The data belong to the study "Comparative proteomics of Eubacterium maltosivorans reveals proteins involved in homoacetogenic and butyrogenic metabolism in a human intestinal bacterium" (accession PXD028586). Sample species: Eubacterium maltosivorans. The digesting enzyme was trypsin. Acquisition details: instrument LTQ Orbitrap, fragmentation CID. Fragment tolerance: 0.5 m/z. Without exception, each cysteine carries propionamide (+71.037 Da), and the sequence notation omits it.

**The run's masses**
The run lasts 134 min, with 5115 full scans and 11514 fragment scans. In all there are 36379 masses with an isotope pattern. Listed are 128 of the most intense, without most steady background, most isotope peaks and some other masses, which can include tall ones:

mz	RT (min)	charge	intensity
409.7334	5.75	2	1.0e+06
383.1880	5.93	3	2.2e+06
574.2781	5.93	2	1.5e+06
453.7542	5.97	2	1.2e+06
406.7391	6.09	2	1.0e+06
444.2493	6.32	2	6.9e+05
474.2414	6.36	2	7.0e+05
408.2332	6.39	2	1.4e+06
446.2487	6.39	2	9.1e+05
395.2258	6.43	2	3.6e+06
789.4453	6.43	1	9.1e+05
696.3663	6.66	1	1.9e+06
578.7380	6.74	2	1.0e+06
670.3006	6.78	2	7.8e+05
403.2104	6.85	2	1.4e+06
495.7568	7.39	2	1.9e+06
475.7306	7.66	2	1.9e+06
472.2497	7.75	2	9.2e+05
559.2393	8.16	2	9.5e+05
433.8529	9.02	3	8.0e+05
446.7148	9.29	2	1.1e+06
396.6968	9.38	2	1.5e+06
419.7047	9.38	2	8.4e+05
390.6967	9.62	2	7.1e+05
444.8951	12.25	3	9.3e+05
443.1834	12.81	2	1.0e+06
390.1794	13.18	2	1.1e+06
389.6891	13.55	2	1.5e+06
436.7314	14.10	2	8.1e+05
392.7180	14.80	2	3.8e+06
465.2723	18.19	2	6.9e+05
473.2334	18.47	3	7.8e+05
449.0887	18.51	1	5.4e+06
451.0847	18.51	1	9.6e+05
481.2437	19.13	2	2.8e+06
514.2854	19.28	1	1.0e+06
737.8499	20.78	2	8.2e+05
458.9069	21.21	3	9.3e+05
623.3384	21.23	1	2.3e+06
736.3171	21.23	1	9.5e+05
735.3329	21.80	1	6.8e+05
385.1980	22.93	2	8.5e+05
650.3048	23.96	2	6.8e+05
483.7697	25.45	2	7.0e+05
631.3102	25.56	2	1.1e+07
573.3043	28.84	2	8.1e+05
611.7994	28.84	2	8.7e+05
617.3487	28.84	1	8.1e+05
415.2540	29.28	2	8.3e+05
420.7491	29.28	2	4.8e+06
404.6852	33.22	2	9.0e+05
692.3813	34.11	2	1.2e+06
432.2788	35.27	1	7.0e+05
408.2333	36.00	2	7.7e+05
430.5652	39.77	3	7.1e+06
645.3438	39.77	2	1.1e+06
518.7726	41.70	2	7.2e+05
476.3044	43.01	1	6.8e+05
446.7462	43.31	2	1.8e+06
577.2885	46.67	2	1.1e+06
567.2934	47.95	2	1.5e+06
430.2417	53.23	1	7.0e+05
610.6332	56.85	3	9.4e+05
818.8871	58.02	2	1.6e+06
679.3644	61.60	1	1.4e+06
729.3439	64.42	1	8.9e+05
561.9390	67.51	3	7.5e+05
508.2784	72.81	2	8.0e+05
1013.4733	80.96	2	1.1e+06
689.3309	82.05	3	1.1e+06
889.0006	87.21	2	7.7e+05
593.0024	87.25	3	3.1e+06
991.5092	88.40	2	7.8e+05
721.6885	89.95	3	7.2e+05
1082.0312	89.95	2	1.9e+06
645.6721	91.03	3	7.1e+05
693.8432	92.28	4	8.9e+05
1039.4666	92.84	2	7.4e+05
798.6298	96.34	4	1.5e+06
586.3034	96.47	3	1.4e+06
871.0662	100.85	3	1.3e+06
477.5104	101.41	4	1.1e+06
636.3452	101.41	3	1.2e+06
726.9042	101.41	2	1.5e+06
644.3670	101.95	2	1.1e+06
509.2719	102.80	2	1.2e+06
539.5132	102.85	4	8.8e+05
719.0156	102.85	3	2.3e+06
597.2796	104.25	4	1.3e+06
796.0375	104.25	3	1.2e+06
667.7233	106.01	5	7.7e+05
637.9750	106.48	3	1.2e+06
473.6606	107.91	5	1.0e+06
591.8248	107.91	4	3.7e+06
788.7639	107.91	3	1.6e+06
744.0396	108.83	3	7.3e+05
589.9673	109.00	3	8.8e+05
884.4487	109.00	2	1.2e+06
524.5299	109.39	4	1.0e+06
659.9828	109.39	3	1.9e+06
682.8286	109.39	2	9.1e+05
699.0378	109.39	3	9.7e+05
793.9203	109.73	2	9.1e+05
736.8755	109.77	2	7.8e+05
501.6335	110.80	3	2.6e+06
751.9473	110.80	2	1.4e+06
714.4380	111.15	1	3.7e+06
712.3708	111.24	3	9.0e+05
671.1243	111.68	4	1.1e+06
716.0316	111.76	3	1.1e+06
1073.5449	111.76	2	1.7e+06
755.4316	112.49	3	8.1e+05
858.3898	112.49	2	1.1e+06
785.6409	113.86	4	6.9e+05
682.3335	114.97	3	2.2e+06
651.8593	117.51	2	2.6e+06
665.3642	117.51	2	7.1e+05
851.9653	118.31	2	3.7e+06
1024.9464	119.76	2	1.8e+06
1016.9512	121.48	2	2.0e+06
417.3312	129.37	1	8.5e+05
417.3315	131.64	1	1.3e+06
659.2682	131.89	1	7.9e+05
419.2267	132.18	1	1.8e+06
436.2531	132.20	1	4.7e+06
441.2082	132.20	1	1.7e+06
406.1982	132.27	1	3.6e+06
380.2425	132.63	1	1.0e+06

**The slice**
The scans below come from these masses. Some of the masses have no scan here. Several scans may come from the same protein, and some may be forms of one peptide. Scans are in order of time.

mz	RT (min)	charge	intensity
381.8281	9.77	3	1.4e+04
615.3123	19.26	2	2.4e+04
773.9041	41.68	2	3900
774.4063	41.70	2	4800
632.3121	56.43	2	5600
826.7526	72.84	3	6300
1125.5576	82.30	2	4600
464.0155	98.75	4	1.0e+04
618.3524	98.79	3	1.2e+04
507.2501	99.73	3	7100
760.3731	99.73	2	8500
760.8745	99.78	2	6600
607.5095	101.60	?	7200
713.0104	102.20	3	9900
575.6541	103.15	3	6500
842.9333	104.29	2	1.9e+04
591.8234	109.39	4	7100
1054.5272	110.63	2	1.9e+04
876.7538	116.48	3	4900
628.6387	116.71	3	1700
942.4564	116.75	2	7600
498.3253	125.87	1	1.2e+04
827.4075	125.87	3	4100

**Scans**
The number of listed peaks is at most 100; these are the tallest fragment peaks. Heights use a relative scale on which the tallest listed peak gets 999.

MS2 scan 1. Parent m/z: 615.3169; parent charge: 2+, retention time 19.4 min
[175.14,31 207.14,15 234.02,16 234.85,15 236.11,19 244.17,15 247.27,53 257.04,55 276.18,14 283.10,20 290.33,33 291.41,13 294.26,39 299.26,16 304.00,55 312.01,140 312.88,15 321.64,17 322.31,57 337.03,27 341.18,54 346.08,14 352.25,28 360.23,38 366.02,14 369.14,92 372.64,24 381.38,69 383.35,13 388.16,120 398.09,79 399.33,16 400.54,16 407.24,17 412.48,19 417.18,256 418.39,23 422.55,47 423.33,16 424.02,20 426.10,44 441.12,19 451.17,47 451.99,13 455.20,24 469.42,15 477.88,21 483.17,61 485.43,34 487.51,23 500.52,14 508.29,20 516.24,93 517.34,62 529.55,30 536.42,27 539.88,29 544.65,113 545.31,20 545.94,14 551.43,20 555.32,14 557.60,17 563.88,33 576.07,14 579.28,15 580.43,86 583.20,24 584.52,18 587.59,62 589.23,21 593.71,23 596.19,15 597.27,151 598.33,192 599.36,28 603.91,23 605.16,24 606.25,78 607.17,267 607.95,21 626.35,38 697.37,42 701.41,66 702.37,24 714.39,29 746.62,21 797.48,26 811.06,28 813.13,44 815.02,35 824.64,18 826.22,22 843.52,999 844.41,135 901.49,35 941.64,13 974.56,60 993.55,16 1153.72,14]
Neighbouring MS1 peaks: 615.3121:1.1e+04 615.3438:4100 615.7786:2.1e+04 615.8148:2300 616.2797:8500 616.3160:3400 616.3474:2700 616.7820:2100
Interpretation: VDGGSLNAVNQR, probability 99%
From: Dockerin domain-containing protein (CPZ25_008885, A0A4P9C7K0)
Ion assignments: 175.14: y1; 417.18: y3; 516.24: y4; 701.41: y6; 901.49: y8; 714.39: b8; 797.48: y7-NH3; 398.09: b5-H2O; 626.35: b7-NH3; 697.37: b8-NH3; 388.16: a5; 607.17: precursor-NH3++; 702.37: y6 iso1

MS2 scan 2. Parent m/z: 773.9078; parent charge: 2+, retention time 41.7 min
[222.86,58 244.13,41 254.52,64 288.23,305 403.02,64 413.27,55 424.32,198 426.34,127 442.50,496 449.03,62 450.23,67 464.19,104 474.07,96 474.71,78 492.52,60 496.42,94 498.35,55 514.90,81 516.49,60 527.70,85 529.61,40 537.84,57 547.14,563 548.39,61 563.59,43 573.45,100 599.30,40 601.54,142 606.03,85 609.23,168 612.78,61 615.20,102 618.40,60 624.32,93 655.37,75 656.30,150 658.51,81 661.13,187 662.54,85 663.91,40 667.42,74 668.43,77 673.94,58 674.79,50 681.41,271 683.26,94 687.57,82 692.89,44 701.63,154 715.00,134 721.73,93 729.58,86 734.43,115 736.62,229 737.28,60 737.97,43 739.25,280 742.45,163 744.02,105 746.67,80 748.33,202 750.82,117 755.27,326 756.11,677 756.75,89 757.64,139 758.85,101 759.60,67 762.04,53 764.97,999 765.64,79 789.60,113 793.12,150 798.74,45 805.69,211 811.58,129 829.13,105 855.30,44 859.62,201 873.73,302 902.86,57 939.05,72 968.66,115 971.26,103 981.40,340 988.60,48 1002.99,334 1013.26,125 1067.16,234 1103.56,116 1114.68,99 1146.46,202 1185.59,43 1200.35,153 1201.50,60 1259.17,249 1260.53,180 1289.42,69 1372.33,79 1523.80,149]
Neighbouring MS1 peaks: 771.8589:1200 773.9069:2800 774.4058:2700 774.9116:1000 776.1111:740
Interpretation: TVNETETAQTAIIR, probability 80%
From: Peptidase S8/S53 domain-containing protein (CPZ25_007985, A0A4P9C762), if the peptide is right
Ion assignments: 288.23: y2; 573.45: y5; 701.63: y6; 873.73: y8; 1002.99: y9; 1103.56: y10; 673.94: y12++; 1146.46: b11; 426.34: b4-H2O; 656.30: b6-H2O; 764.97: precursor-H2O++

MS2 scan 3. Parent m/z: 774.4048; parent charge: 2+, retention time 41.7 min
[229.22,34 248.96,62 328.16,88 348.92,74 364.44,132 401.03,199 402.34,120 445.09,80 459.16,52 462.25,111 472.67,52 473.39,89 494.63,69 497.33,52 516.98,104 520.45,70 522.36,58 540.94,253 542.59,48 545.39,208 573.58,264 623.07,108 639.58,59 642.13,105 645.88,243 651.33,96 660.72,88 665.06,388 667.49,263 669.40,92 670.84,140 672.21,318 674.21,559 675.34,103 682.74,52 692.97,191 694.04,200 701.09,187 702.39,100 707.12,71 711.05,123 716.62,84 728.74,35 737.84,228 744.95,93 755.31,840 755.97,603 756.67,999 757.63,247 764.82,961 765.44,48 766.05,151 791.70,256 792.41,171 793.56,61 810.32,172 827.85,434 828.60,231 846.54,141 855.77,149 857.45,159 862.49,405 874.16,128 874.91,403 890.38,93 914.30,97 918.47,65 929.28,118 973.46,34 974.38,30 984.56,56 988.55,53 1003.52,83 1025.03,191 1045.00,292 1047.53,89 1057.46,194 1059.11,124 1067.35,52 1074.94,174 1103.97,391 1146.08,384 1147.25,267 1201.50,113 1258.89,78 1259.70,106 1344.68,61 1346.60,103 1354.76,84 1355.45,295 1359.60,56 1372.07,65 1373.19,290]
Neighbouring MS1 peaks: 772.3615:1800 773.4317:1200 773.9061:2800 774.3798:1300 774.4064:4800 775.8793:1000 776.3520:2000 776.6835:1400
Interpretation: TVNETETAQTAIIR at M+1, probability 99%
From: Peptidase S8/S53 domain-containing protein (CPZ25_007985, A0A4P9C762)
Ion assignments: 472.67: y4; 573.58: y5; 1103.97: y10; 1346.60: y12; 545.39: b5; 846.54: b8; 1259.70: b12; 984.56: y9-H2O; 1354.76: b13-H2O; 674.21: y12++ or b6; 764.82: precursor-H2O++

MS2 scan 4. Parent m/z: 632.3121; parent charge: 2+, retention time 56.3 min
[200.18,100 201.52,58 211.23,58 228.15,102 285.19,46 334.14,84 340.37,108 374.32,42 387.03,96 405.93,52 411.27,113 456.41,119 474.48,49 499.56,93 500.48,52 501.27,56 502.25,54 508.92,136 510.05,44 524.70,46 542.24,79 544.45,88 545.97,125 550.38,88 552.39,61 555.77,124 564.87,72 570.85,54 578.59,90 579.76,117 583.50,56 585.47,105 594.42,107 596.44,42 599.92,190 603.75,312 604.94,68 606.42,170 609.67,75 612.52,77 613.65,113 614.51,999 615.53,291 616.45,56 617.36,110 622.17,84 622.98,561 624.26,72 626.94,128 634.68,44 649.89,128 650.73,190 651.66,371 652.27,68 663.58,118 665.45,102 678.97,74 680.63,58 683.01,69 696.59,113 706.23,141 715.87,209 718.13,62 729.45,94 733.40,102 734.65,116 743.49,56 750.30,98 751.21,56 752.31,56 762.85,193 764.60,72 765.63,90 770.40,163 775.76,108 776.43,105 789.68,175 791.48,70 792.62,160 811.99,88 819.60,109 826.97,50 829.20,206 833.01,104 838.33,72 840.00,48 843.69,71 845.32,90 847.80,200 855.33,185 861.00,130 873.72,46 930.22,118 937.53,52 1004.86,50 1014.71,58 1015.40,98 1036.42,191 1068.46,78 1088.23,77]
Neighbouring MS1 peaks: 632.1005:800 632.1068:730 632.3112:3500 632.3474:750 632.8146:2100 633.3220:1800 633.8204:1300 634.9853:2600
Interpretation: not identified

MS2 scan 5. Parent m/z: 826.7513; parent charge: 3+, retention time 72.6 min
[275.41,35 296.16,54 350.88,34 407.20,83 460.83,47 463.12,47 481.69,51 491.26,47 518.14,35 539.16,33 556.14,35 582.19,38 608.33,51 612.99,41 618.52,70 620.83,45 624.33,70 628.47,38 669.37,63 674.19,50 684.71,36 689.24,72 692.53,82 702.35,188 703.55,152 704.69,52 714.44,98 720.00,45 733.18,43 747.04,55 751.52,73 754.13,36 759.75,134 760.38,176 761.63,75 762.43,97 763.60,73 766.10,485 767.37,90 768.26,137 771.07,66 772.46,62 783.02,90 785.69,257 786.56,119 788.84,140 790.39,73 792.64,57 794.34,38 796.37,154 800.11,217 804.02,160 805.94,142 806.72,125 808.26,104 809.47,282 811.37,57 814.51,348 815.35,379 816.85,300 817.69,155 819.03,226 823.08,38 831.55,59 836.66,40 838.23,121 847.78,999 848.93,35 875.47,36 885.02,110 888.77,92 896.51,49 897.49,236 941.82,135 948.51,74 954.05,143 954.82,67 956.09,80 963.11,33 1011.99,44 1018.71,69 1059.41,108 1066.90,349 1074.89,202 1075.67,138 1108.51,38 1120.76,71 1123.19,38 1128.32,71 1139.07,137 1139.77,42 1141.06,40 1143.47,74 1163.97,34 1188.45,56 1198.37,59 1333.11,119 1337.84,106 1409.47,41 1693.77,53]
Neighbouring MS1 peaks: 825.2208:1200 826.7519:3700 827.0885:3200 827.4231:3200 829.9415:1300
Interpretation: NSQNQNVYPATVSIGGITEEKTK, probability 90%
From: Dockerin domain-containing protein (CPZ25_008885, A0A4P9C7K0)
Ion assignments: 766.10: y15++; 1693.77: y16; 847.78: y16++; 954.05: y18++; 1074.89: y20++; 1139.07: y21++; 759.75: y21+++; 788.84: y22+++; 948.51: b8; 702.35: b13++; 767.37: b7-H2O; 768.26: b7-NH3

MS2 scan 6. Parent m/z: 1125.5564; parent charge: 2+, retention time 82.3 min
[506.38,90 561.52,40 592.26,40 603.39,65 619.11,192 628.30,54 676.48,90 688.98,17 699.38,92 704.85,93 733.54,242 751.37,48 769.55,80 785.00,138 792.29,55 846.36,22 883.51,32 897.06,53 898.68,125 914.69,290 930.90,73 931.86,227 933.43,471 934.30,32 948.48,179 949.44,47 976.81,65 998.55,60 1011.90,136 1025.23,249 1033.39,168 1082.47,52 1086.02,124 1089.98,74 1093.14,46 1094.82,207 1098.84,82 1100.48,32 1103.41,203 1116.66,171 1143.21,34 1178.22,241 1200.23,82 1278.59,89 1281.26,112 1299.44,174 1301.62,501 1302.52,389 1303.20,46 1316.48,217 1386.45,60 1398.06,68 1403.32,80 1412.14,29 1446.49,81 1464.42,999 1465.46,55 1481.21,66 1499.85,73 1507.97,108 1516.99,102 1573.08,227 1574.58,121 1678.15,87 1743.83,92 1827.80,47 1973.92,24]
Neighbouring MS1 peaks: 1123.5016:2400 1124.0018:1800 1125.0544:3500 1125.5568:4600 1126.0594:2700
Interpretation: NSQNQNVYPATVSIGGITEEK at M+1, probability 99%
From: Dockerin domain-containing protein (CPZ25_008885, A0A4P9C7K0)
Ion assignments: 506.38: y4; 619.11: y5; 676.48: y6; 846.36: y8; 933.43: y9; 1301.62: y13; 1464.42: y14; 785.00: b7; 948.48: b8; 1316.48: b12; 1743.83: b17; 1973.92: b19; 1299.44: b12-NH3; 1386.45: b13-NH3; 1827.80: b18-NH3; 934.30: y9 iso1; 949.44: b8 iso1; 1302.52: y13 iso1; 1465.46: y14 iso1

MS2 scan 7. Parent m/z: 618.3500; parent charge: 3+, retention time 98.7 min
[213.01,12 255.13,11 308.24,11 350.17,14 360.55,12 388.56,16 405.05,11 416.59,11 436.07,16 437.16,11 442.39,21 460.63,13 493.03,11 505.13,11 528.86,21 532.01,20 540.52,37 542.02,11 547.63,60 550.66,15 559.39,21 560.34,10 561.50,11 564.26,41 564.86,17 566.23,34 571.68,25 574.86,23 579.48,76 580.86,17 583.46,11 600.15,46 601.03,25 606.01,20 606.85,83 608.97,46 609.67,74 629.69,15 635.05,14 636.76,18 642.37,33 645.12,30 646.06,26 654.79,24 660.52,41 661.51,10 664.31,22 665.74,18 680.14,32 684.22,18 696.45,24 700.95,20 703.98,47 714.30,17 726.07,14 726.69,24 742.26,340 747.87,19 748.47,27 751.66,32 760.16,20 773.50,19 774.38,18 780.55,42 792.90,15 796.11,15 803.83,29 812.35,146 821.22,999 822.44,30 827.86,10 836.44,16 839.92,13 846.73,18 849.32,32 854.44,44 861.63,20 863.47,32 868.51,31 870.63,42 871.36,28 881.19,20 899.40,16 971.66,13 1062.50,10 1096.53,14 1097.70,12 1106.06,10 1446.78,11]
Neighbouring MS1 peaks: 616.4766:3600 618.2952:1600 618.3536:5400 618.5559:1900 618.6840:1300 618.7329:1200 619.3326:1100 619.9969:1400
Interpretation: LVGTPLDREVIDELRK, probability 99%
From: Glycerol-3-phosphate dehydrogenase (CPZ25_000510, A0A4V1GLH9)
Ion assignments: 660.52: y5; 579.48: y9++; 742.26: y12++; 528.86: y13+++; 821.22: y14++; 870.63: y15++; 696.45: b7; 654.79: b12++; 642.37: y5-H2O; 861.63: y15-H2O++; 812.35: y14-H2O++ or y14-NH3++; 661.51: y5 iso1

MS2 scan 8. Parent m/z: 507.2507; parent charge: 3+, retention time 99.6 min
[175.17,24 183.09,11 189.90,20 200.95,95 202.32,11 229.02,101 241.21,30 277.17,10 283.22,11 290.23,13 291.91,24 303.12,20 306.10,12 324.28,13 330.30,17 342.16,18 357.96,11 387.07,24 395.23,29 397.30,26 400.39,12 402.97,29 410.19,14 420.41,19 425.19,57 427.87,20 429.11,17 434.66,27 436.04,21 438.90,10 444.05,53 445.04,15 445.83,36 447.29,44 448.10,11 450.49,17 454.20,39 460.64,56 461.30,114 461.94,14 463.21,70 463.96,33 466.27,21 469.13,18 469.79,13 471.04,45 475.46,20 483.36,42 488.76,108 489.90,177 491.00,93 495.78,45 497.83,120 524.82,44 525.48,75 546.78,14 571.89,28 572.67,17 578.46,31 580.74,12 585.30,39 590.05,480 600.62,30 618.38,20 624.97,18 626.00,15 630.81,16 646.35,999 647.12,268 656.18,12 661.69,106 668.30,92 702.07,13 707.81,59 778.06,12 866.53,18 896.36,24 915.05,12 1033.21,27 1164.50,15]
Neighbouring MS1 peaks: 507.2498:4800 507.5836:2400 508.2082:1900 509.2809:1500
Interpretation: DLLEEMERNSGVK, probability 99%
From: Glycerol kinase (glpK, A0A4P9CCW8)
Ion assignments: 303.12: y3; 395.23: y7++; 460.64: y8++; 525.48: y9++; 590.05: y10++; 646.35: y11++; 229.02: b2; 200.95: a2

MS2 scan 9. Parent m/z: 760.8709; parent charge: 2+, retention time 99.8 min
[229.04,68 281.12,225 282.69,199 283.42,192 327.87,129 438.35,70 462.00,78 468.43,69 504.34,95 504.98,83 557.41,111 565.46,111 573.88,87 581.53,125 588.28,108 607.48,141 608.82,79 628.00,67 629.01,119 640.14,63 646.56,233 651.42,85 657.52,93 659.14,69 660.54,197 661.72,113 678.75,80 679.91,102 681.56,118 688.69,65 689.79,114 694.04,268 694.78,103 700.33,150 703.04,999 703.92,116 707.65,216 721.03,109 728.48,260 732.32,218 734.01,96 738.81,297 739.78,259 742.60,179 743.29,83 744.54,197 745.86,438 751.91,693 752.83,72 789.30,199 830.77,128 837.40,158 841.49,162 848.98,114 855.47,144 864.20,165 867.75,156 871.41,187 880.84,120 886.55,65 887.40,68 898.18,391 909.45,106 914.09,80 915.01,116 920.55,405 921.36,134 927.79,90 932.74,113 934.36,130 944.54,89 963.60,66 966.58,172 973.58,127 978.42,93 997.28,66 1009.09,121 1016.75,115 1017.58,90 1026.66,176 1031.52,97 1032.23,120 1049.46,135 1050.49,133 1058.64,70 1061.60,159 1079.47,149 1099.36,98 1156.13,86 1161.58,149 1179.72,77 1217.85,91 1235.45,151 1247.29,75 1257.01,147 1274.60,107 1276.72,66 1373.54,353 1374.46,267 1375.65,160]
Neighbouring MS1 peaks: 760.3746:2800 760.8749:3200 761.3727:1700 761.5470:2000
Interpretation: DLLEEMERNSGVK at M+1, probability 99%
From: Glycerol kinase (glpK, A0A4P9CCW8)
Ion assignments: 504.34: y5; 660.54: y6; 789.30: y7; 920.55: y8; 1049.46: y9; 646.56: y11++; 703.04: y12++; 229.04: b2; 1274.60: b11; 1373.54: b12; 1031.52: y9-H2O; 921.36: y8 iso1; 1374.46: b12 iso1

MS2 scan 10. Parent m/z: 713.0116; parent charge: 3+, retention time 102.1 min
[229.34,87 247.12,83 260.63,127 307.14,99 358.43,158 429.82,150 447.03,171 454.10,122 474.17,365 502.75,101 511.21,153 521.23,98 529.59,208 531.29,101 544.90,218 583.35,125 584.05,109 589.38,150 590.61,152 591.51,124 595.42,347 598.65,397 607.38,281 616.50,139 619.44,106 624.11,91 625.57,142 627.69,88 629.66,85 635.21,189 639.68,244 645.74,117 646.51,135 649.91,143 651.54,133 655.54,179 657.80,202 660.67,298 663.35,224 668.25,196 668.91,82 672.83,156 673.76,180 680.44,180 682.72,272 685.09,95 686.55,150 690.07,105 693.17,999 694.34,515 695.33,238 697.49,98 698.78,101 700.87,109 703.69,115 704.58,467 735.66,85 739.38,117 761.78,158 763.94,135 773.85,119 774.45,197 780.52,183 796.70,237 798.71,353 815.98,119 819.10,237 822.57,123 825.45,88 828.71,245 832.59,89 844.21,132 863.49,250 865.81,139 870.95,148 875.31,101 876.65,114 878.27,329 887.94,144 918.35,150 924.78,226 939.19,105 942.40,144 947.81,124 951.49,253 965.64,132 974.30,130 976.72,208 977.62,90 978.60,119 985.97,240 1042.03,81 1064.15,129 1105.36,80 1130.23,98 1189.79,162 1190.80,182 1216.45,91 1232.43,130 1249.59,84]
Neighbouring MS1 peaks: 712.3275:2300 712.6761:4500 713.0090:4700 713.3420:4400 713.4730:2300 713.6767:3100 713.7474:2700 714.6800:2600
Interpretation: unknown

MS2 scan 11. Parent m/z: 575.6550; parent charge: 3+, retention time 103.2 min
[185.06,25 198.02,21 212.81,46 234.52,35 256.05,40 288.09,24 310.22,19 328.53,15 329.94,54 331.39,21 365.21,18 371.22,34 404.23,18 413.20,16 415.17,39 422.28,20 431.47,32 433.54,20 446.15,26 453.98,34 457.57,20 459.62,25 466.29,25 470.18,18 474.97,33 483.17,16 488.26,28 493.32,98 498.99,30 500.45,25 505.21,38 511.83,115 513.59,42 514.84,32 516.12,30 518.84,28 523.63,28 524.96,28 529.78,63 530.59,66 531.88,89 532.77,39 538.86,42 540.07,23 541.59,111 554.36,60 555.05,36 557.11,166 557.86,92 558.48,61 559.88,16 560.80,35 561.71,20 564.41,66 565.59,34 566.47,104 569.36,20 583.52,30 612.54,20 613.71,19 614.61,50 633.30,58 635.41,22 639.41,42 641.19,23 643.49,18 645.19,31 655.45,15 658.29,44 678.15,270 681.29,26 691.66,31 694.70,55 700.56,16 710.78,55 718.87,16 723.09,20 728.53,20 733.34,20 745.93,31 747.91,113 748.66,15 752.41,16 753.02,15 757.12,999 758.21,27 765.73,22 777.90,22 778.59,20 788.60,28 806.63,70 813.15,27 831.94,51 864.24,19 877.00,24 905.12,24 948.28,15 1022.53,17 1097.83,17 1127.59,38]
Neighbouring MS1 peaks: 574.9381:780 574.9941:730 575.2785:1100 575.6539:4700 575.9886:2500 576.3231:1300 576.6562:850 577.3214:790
Against scan 7, this peptide measures about 128.09 Da lighter. Moved by the same mass, divided by the ion's charge: scan 7's y12++ to 678.15 (y11++ here), y14++ to 757.12 (y13++ here), y15++ to 806.63 (y14++ here).
Interpretation: LVGTPLDREVIDELR, probability 98%
From: Glycerol-3-phosphate dehydrogenase (CPZ25_000510, A0A4V1GLH9)
Ion assignments: 288.09: y2; 678.15: y11++; 728.53: y12++; 757.12: y13++; 806.63: y14++; 371.22: b4; 747.91: y13-H2O++; 531.88: b10-H2O++

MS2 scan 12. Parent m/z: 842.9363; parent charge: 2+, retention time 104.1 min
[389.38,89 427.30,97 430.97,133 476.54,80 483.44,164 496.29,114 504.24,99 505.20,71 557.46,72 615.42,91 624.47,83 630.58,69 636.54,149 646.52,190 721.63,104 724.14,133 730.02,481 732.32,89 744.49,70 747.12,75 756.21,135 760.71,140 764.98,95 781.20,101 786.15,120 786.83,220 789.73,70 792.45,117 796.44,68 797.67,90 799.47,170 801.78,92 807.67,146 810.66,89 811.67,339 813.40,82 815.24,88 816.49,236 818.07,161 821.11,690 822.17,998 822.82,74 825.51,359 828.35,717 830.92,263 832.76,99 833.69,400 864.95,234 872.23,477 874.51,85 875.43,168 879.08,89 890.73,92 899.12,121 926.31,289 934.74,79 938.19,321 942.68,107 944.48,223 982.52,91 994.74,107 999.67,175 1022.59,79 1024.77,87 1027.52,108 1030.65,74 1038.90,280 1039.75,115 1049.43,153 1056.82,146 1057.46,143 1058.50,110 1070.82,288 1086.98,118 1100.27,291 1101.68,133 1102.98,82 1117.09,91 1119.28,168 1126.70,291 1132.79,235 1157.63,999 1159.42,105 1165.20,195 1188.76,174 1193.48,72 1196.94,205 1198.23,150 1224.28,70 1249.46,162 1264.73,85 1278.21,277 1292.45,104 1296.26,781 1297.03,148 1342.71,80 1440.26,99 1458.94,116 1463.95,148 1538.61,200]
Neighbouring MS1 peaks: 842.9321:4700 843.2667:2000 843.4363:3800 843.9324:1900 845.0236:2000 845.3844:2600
Interpretation: ILDADGPEDISGILEK, probability 99%
From: Thymidine kinase (CPZ25_018235, A0A4P9CBW5)
Ion assignments: 874.51: y8; 1157.63: y11; 730.02: y14++; 926.31: b9; 1296.26: b13; 1538.61: b15; 833.69: precursor-H2O++

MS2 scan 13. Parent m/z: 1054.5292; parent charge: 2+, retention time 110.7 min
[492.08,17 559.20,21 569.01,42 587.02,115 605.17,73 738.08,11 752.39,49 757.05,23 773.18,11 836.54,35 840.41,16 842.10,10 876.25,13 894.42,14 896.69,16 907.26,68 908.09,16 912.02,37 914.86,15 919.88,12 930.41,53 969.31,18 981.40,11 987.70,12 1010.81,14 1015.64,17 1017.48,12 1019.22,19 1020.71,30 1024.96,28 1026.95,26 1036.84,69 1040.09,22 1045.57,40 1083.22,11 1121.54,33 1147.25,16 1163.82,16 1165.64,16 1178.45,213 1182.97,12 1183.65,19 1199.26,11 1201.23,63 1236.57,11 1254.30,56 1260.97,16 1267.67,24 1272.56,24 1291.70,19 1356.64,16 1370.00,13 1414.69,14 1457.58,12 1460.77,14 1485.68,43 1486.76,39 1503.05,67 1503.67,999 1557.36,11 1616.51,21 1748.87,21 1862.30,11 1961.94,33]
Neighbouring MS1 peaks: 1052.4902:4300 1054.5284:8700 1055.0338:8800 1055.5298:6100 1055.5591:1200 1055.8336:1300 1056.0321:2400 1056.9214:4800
Interpretation: STDTSIPDIGTIANNTFNVK, probability 99%
From: Dockerin domain-containing protein (CPZ25_008885, A0A4P9C7K0)
Ion assignments: 836.54: y7; 907.26: y8; 1020.71: y9; 1121.54: y10; 1178.45: y11; 1503.67: y14; 752.39: y14++; 605.17: b6; 930.41: b9; 1272.56: b13; 1748.87: b17; 1961.94: b19; 1485.68: y14-H2O; 587.02: b6-H2O; 1045.57: precursor-H2O++; 908.09: y8 iso1

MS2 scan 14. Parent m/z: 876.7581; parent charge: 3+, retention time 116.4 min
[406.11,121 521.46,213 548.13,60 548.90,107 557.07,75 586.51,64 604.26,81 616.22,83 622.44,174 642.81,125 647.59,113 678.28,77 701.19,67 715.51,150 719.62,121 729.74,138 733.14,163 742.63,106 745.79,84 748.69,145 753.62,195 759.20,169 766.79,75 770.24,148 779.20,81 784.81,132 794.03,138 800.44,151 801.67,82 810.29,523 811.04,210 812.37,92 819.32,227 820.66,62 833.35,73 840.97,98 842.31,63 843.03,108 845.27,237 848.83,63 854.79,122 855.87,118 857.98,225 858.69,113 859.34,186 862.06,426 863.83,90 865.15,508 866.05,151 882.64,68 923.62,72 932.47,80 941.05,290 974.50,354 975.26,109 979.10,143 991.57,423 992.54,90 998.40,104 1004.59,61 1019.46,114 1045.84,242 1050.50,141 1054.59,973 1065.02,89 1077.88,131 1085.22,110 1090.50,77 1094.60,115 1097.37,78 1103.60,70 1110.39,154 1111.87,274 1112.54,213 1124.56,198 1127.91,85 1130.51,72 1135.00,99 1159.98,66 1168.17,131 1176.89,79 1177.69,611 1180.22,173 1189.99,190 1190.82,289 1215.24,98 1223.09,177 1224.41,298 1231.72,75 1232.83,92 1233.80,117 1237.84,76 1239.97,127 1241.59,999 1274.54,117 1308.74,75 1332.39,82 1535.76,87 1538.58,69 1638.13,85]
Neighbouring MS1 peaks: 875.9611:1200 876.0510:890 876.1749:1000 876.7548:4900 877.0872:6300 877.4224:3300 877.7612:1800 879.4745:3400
Interpretation: AFKEEQYDLLAETVENNLDMQK, probability 99%
From: Cobyric acid synthase (cobQ, A0A4P9CBA5)
Ion assignments: 406.11: y3; 521.46: y4; 991.57: y8; 1090.50: y9; 1124.56: b9; 1237.84: b10; 1308.74: b11; 719.62: b12++; 770.24: b13++; 941.05: b16++; 998.40: b17++; 1054.59: b18++; 1177.69: b20++; 1241.59: b21++; 974.50: y8-NH3; 1232.83: b21-H2O++; 992.54: y8 iso1

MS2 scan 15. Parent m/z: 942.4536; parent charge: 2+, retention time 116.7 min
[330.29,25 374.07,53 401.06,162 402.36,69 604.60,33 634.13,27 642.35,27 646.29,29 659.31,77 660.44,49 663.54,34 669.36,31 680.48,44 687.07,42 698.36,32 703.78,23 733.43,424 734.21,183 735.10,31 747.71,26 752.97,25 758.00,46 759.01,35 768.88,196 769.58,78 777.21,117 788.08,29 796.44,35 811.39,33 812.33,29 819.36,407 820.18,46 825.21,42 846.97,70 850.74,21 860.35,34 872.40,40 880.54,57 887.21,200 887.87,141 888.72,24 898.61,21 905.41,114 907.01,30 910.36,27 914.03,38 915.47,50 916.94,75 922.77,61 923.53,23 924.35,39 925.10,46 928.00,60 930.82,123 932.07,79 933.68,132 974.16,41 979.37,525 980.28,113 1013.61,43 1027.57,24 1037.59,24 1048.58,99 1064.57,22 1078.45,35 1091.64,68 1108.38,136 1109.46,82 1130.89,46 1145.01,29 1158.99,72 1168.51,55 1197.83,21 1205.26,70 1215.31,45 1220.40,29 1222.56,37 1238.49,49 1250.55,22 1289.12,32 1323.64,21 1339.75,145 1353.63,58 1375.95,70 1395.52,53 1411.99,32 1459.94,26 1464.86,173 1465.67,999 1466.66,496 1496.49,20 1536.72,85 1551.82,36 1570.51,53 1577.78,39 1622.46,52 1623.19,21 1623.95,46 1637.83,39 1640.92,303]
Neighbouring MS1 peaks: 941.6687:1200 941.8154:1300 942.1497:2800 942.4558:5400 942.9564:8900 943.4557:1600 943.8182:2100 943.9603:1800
Interpretation: FVTAPFLEGFEDESAPK, probability 99%
From: Peptidase S8/S53 domain-containing protein (CPZ25_007985, A0A4P9C762)
Ion assignments: 646.29: y6; 979.37: y9; 1108.38: y10; 1465.67: y13; 733.43: y13++; 1536.72: y14; 768.88: y14++; 819.36: y15++; 905.41: b8; 1238.49: b11; 1353.63: b12; 401.06: b4-H2O; 933.68: precursor-H2O++; 980.28: y9 iso1; 1466.66: y13 iso1

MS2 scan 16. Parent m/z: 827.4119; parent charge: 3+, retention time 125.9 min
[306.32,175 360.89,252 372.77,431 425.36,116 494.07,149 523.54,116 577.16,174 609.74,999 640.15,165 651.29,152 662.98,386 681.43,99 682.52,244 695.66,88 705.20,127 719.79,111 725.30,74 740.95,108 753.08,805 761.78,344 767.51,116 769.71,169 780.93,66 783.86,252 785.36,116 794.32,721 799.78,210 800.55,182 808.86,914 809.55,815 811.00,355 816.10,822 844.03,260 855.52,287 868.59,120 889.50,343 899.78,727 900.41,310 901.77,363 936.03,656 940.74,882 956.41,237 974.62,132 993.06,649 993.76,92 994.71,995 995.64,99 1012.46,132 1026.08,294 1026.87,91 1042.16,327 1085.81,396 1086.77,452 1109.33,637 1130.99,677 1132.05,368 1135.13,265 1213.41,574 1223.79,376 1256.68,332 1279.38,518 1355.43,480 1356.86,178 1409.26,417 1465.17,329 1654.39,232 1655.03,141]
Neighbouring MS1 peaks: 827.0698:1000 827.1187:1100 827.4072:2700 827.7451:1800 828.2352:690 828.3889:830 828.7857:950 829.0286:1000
Interpretation: SAEPALLAGAETLMALDGSANAYSR at M+1, probability 55%
From: Peptidase S8/S53 domain-containing protein (CPZ25_007985, A0A4P9C762), if the peptide is right
Ion assignments: 799.78: y15++; 956.41: y19++; 1012.46: y20++; 753.08: b8; 1355.43: b14; 1654.39: b17; 900.41: b19++; 1109.33: b23++; 725.30: a8

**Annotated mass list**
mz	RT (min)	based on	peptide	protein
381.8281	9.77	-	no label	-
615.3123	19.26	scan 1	VDGGSLNAVNQR	Dockerin domain-containing protein (A0A4P9C7K0)
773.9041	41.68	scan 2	TVNETETAQTAIIR (uncertain)	Peptidase S8/S53 domain-containing protein (A0A4P9C762), if the peptide is right
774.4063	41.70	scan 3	TVNETETAQTAIIR at M+1	Peptidase S8/S53 domain-containing protein (A0A4P9C762)
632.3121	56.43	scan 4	no label	-
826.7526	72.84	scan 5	NSQNQNVYPATVSIGGITEEKTK	Dockerin domain-containing protein (A0A4P9C7K0)
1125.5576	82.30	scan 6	NSQNQNVYPATVSIGGITEEK at M+1	Dockerin domain-containing protein (A0A4P9C7K0)
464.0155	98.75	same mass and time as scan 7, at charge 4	LVGTPLDREVIDELRK	Glycerol-3-phosphate dehydrogenase (A0A4V1GLH9)
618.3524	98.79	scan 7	LVGTPLDREVIDELRK	Glycerol-3-phosphate dehydrogenase (A0A4V1GLH9)
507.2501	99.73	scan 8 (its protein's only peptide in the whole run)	DLLEEMERNSGVK	glpK (rests on one peptide)
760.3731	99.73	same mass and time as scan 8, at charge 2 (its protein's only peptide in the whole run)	DLLEEMERNSGVK	glpK (rests on one peptide)
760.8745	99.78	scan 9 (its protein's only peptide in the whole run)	DLLEEMERNSGVK at M+1	glpK (rests on one peptide)
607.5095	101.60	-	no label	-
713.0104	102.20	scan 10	no label	-
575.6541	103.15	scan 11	LVGTPLDREVIDELR	Glycerol-3-phosphate dehydrogenase (A0A4V1GLH9)
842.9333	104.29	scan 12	ILDADGPEDISGILEK	Thymidine kinase (A0A4P9CBW5)
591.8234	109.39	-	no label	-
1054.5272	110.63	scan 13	STDTSIPDIGTIANNTFNVK	Dockerin domain-containing protein (A0A4P9C7K0)
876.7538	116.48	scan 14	AFKEEQYDLLAETVENNLDMQK	cobQ
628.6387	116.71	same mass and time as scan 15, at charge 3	FVTAPFLEGFEDESAPK	Peptidase S8/S53 domain-containing protein (A0A4P9C762)
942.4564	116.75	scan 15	FVTAPFLEGFEDESAPK	Peptidase S8/S53 domain-containing protein (A0A4P9C762)
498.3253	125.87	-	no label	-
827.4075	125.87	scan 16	SAEPALLAGAETLMALDGSANAYSR at M+1 (uncertain)	Peptidase S8/S53 domain-containing protein (A0A4P9C762), if the peptide is right

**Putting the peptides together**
- Scans 1, 5, 6 and 13: 4 peptides of Dockerin domain-containing protein (CPZ25_008885, A0A4P9C7K0). These scans cover residues 467-498 and 505-527 of its 1398 residues.
- Scans 3 and 15: 2 peptides of Peptidase S8/S53 domain-containing protein (CPZ25_007985, A0A4P9C762). These scans cover residues 406-422 and 849-862 of its 1085 residues. Scans 2 and 16 may belong here too.
- Scans 7 and 11: 2 peptides of Glycerol-3-phosphate dehydrogenase (CPZ25_000510, A0A4V1GLH9). These scans cover residues 29-44 of its 346 residues.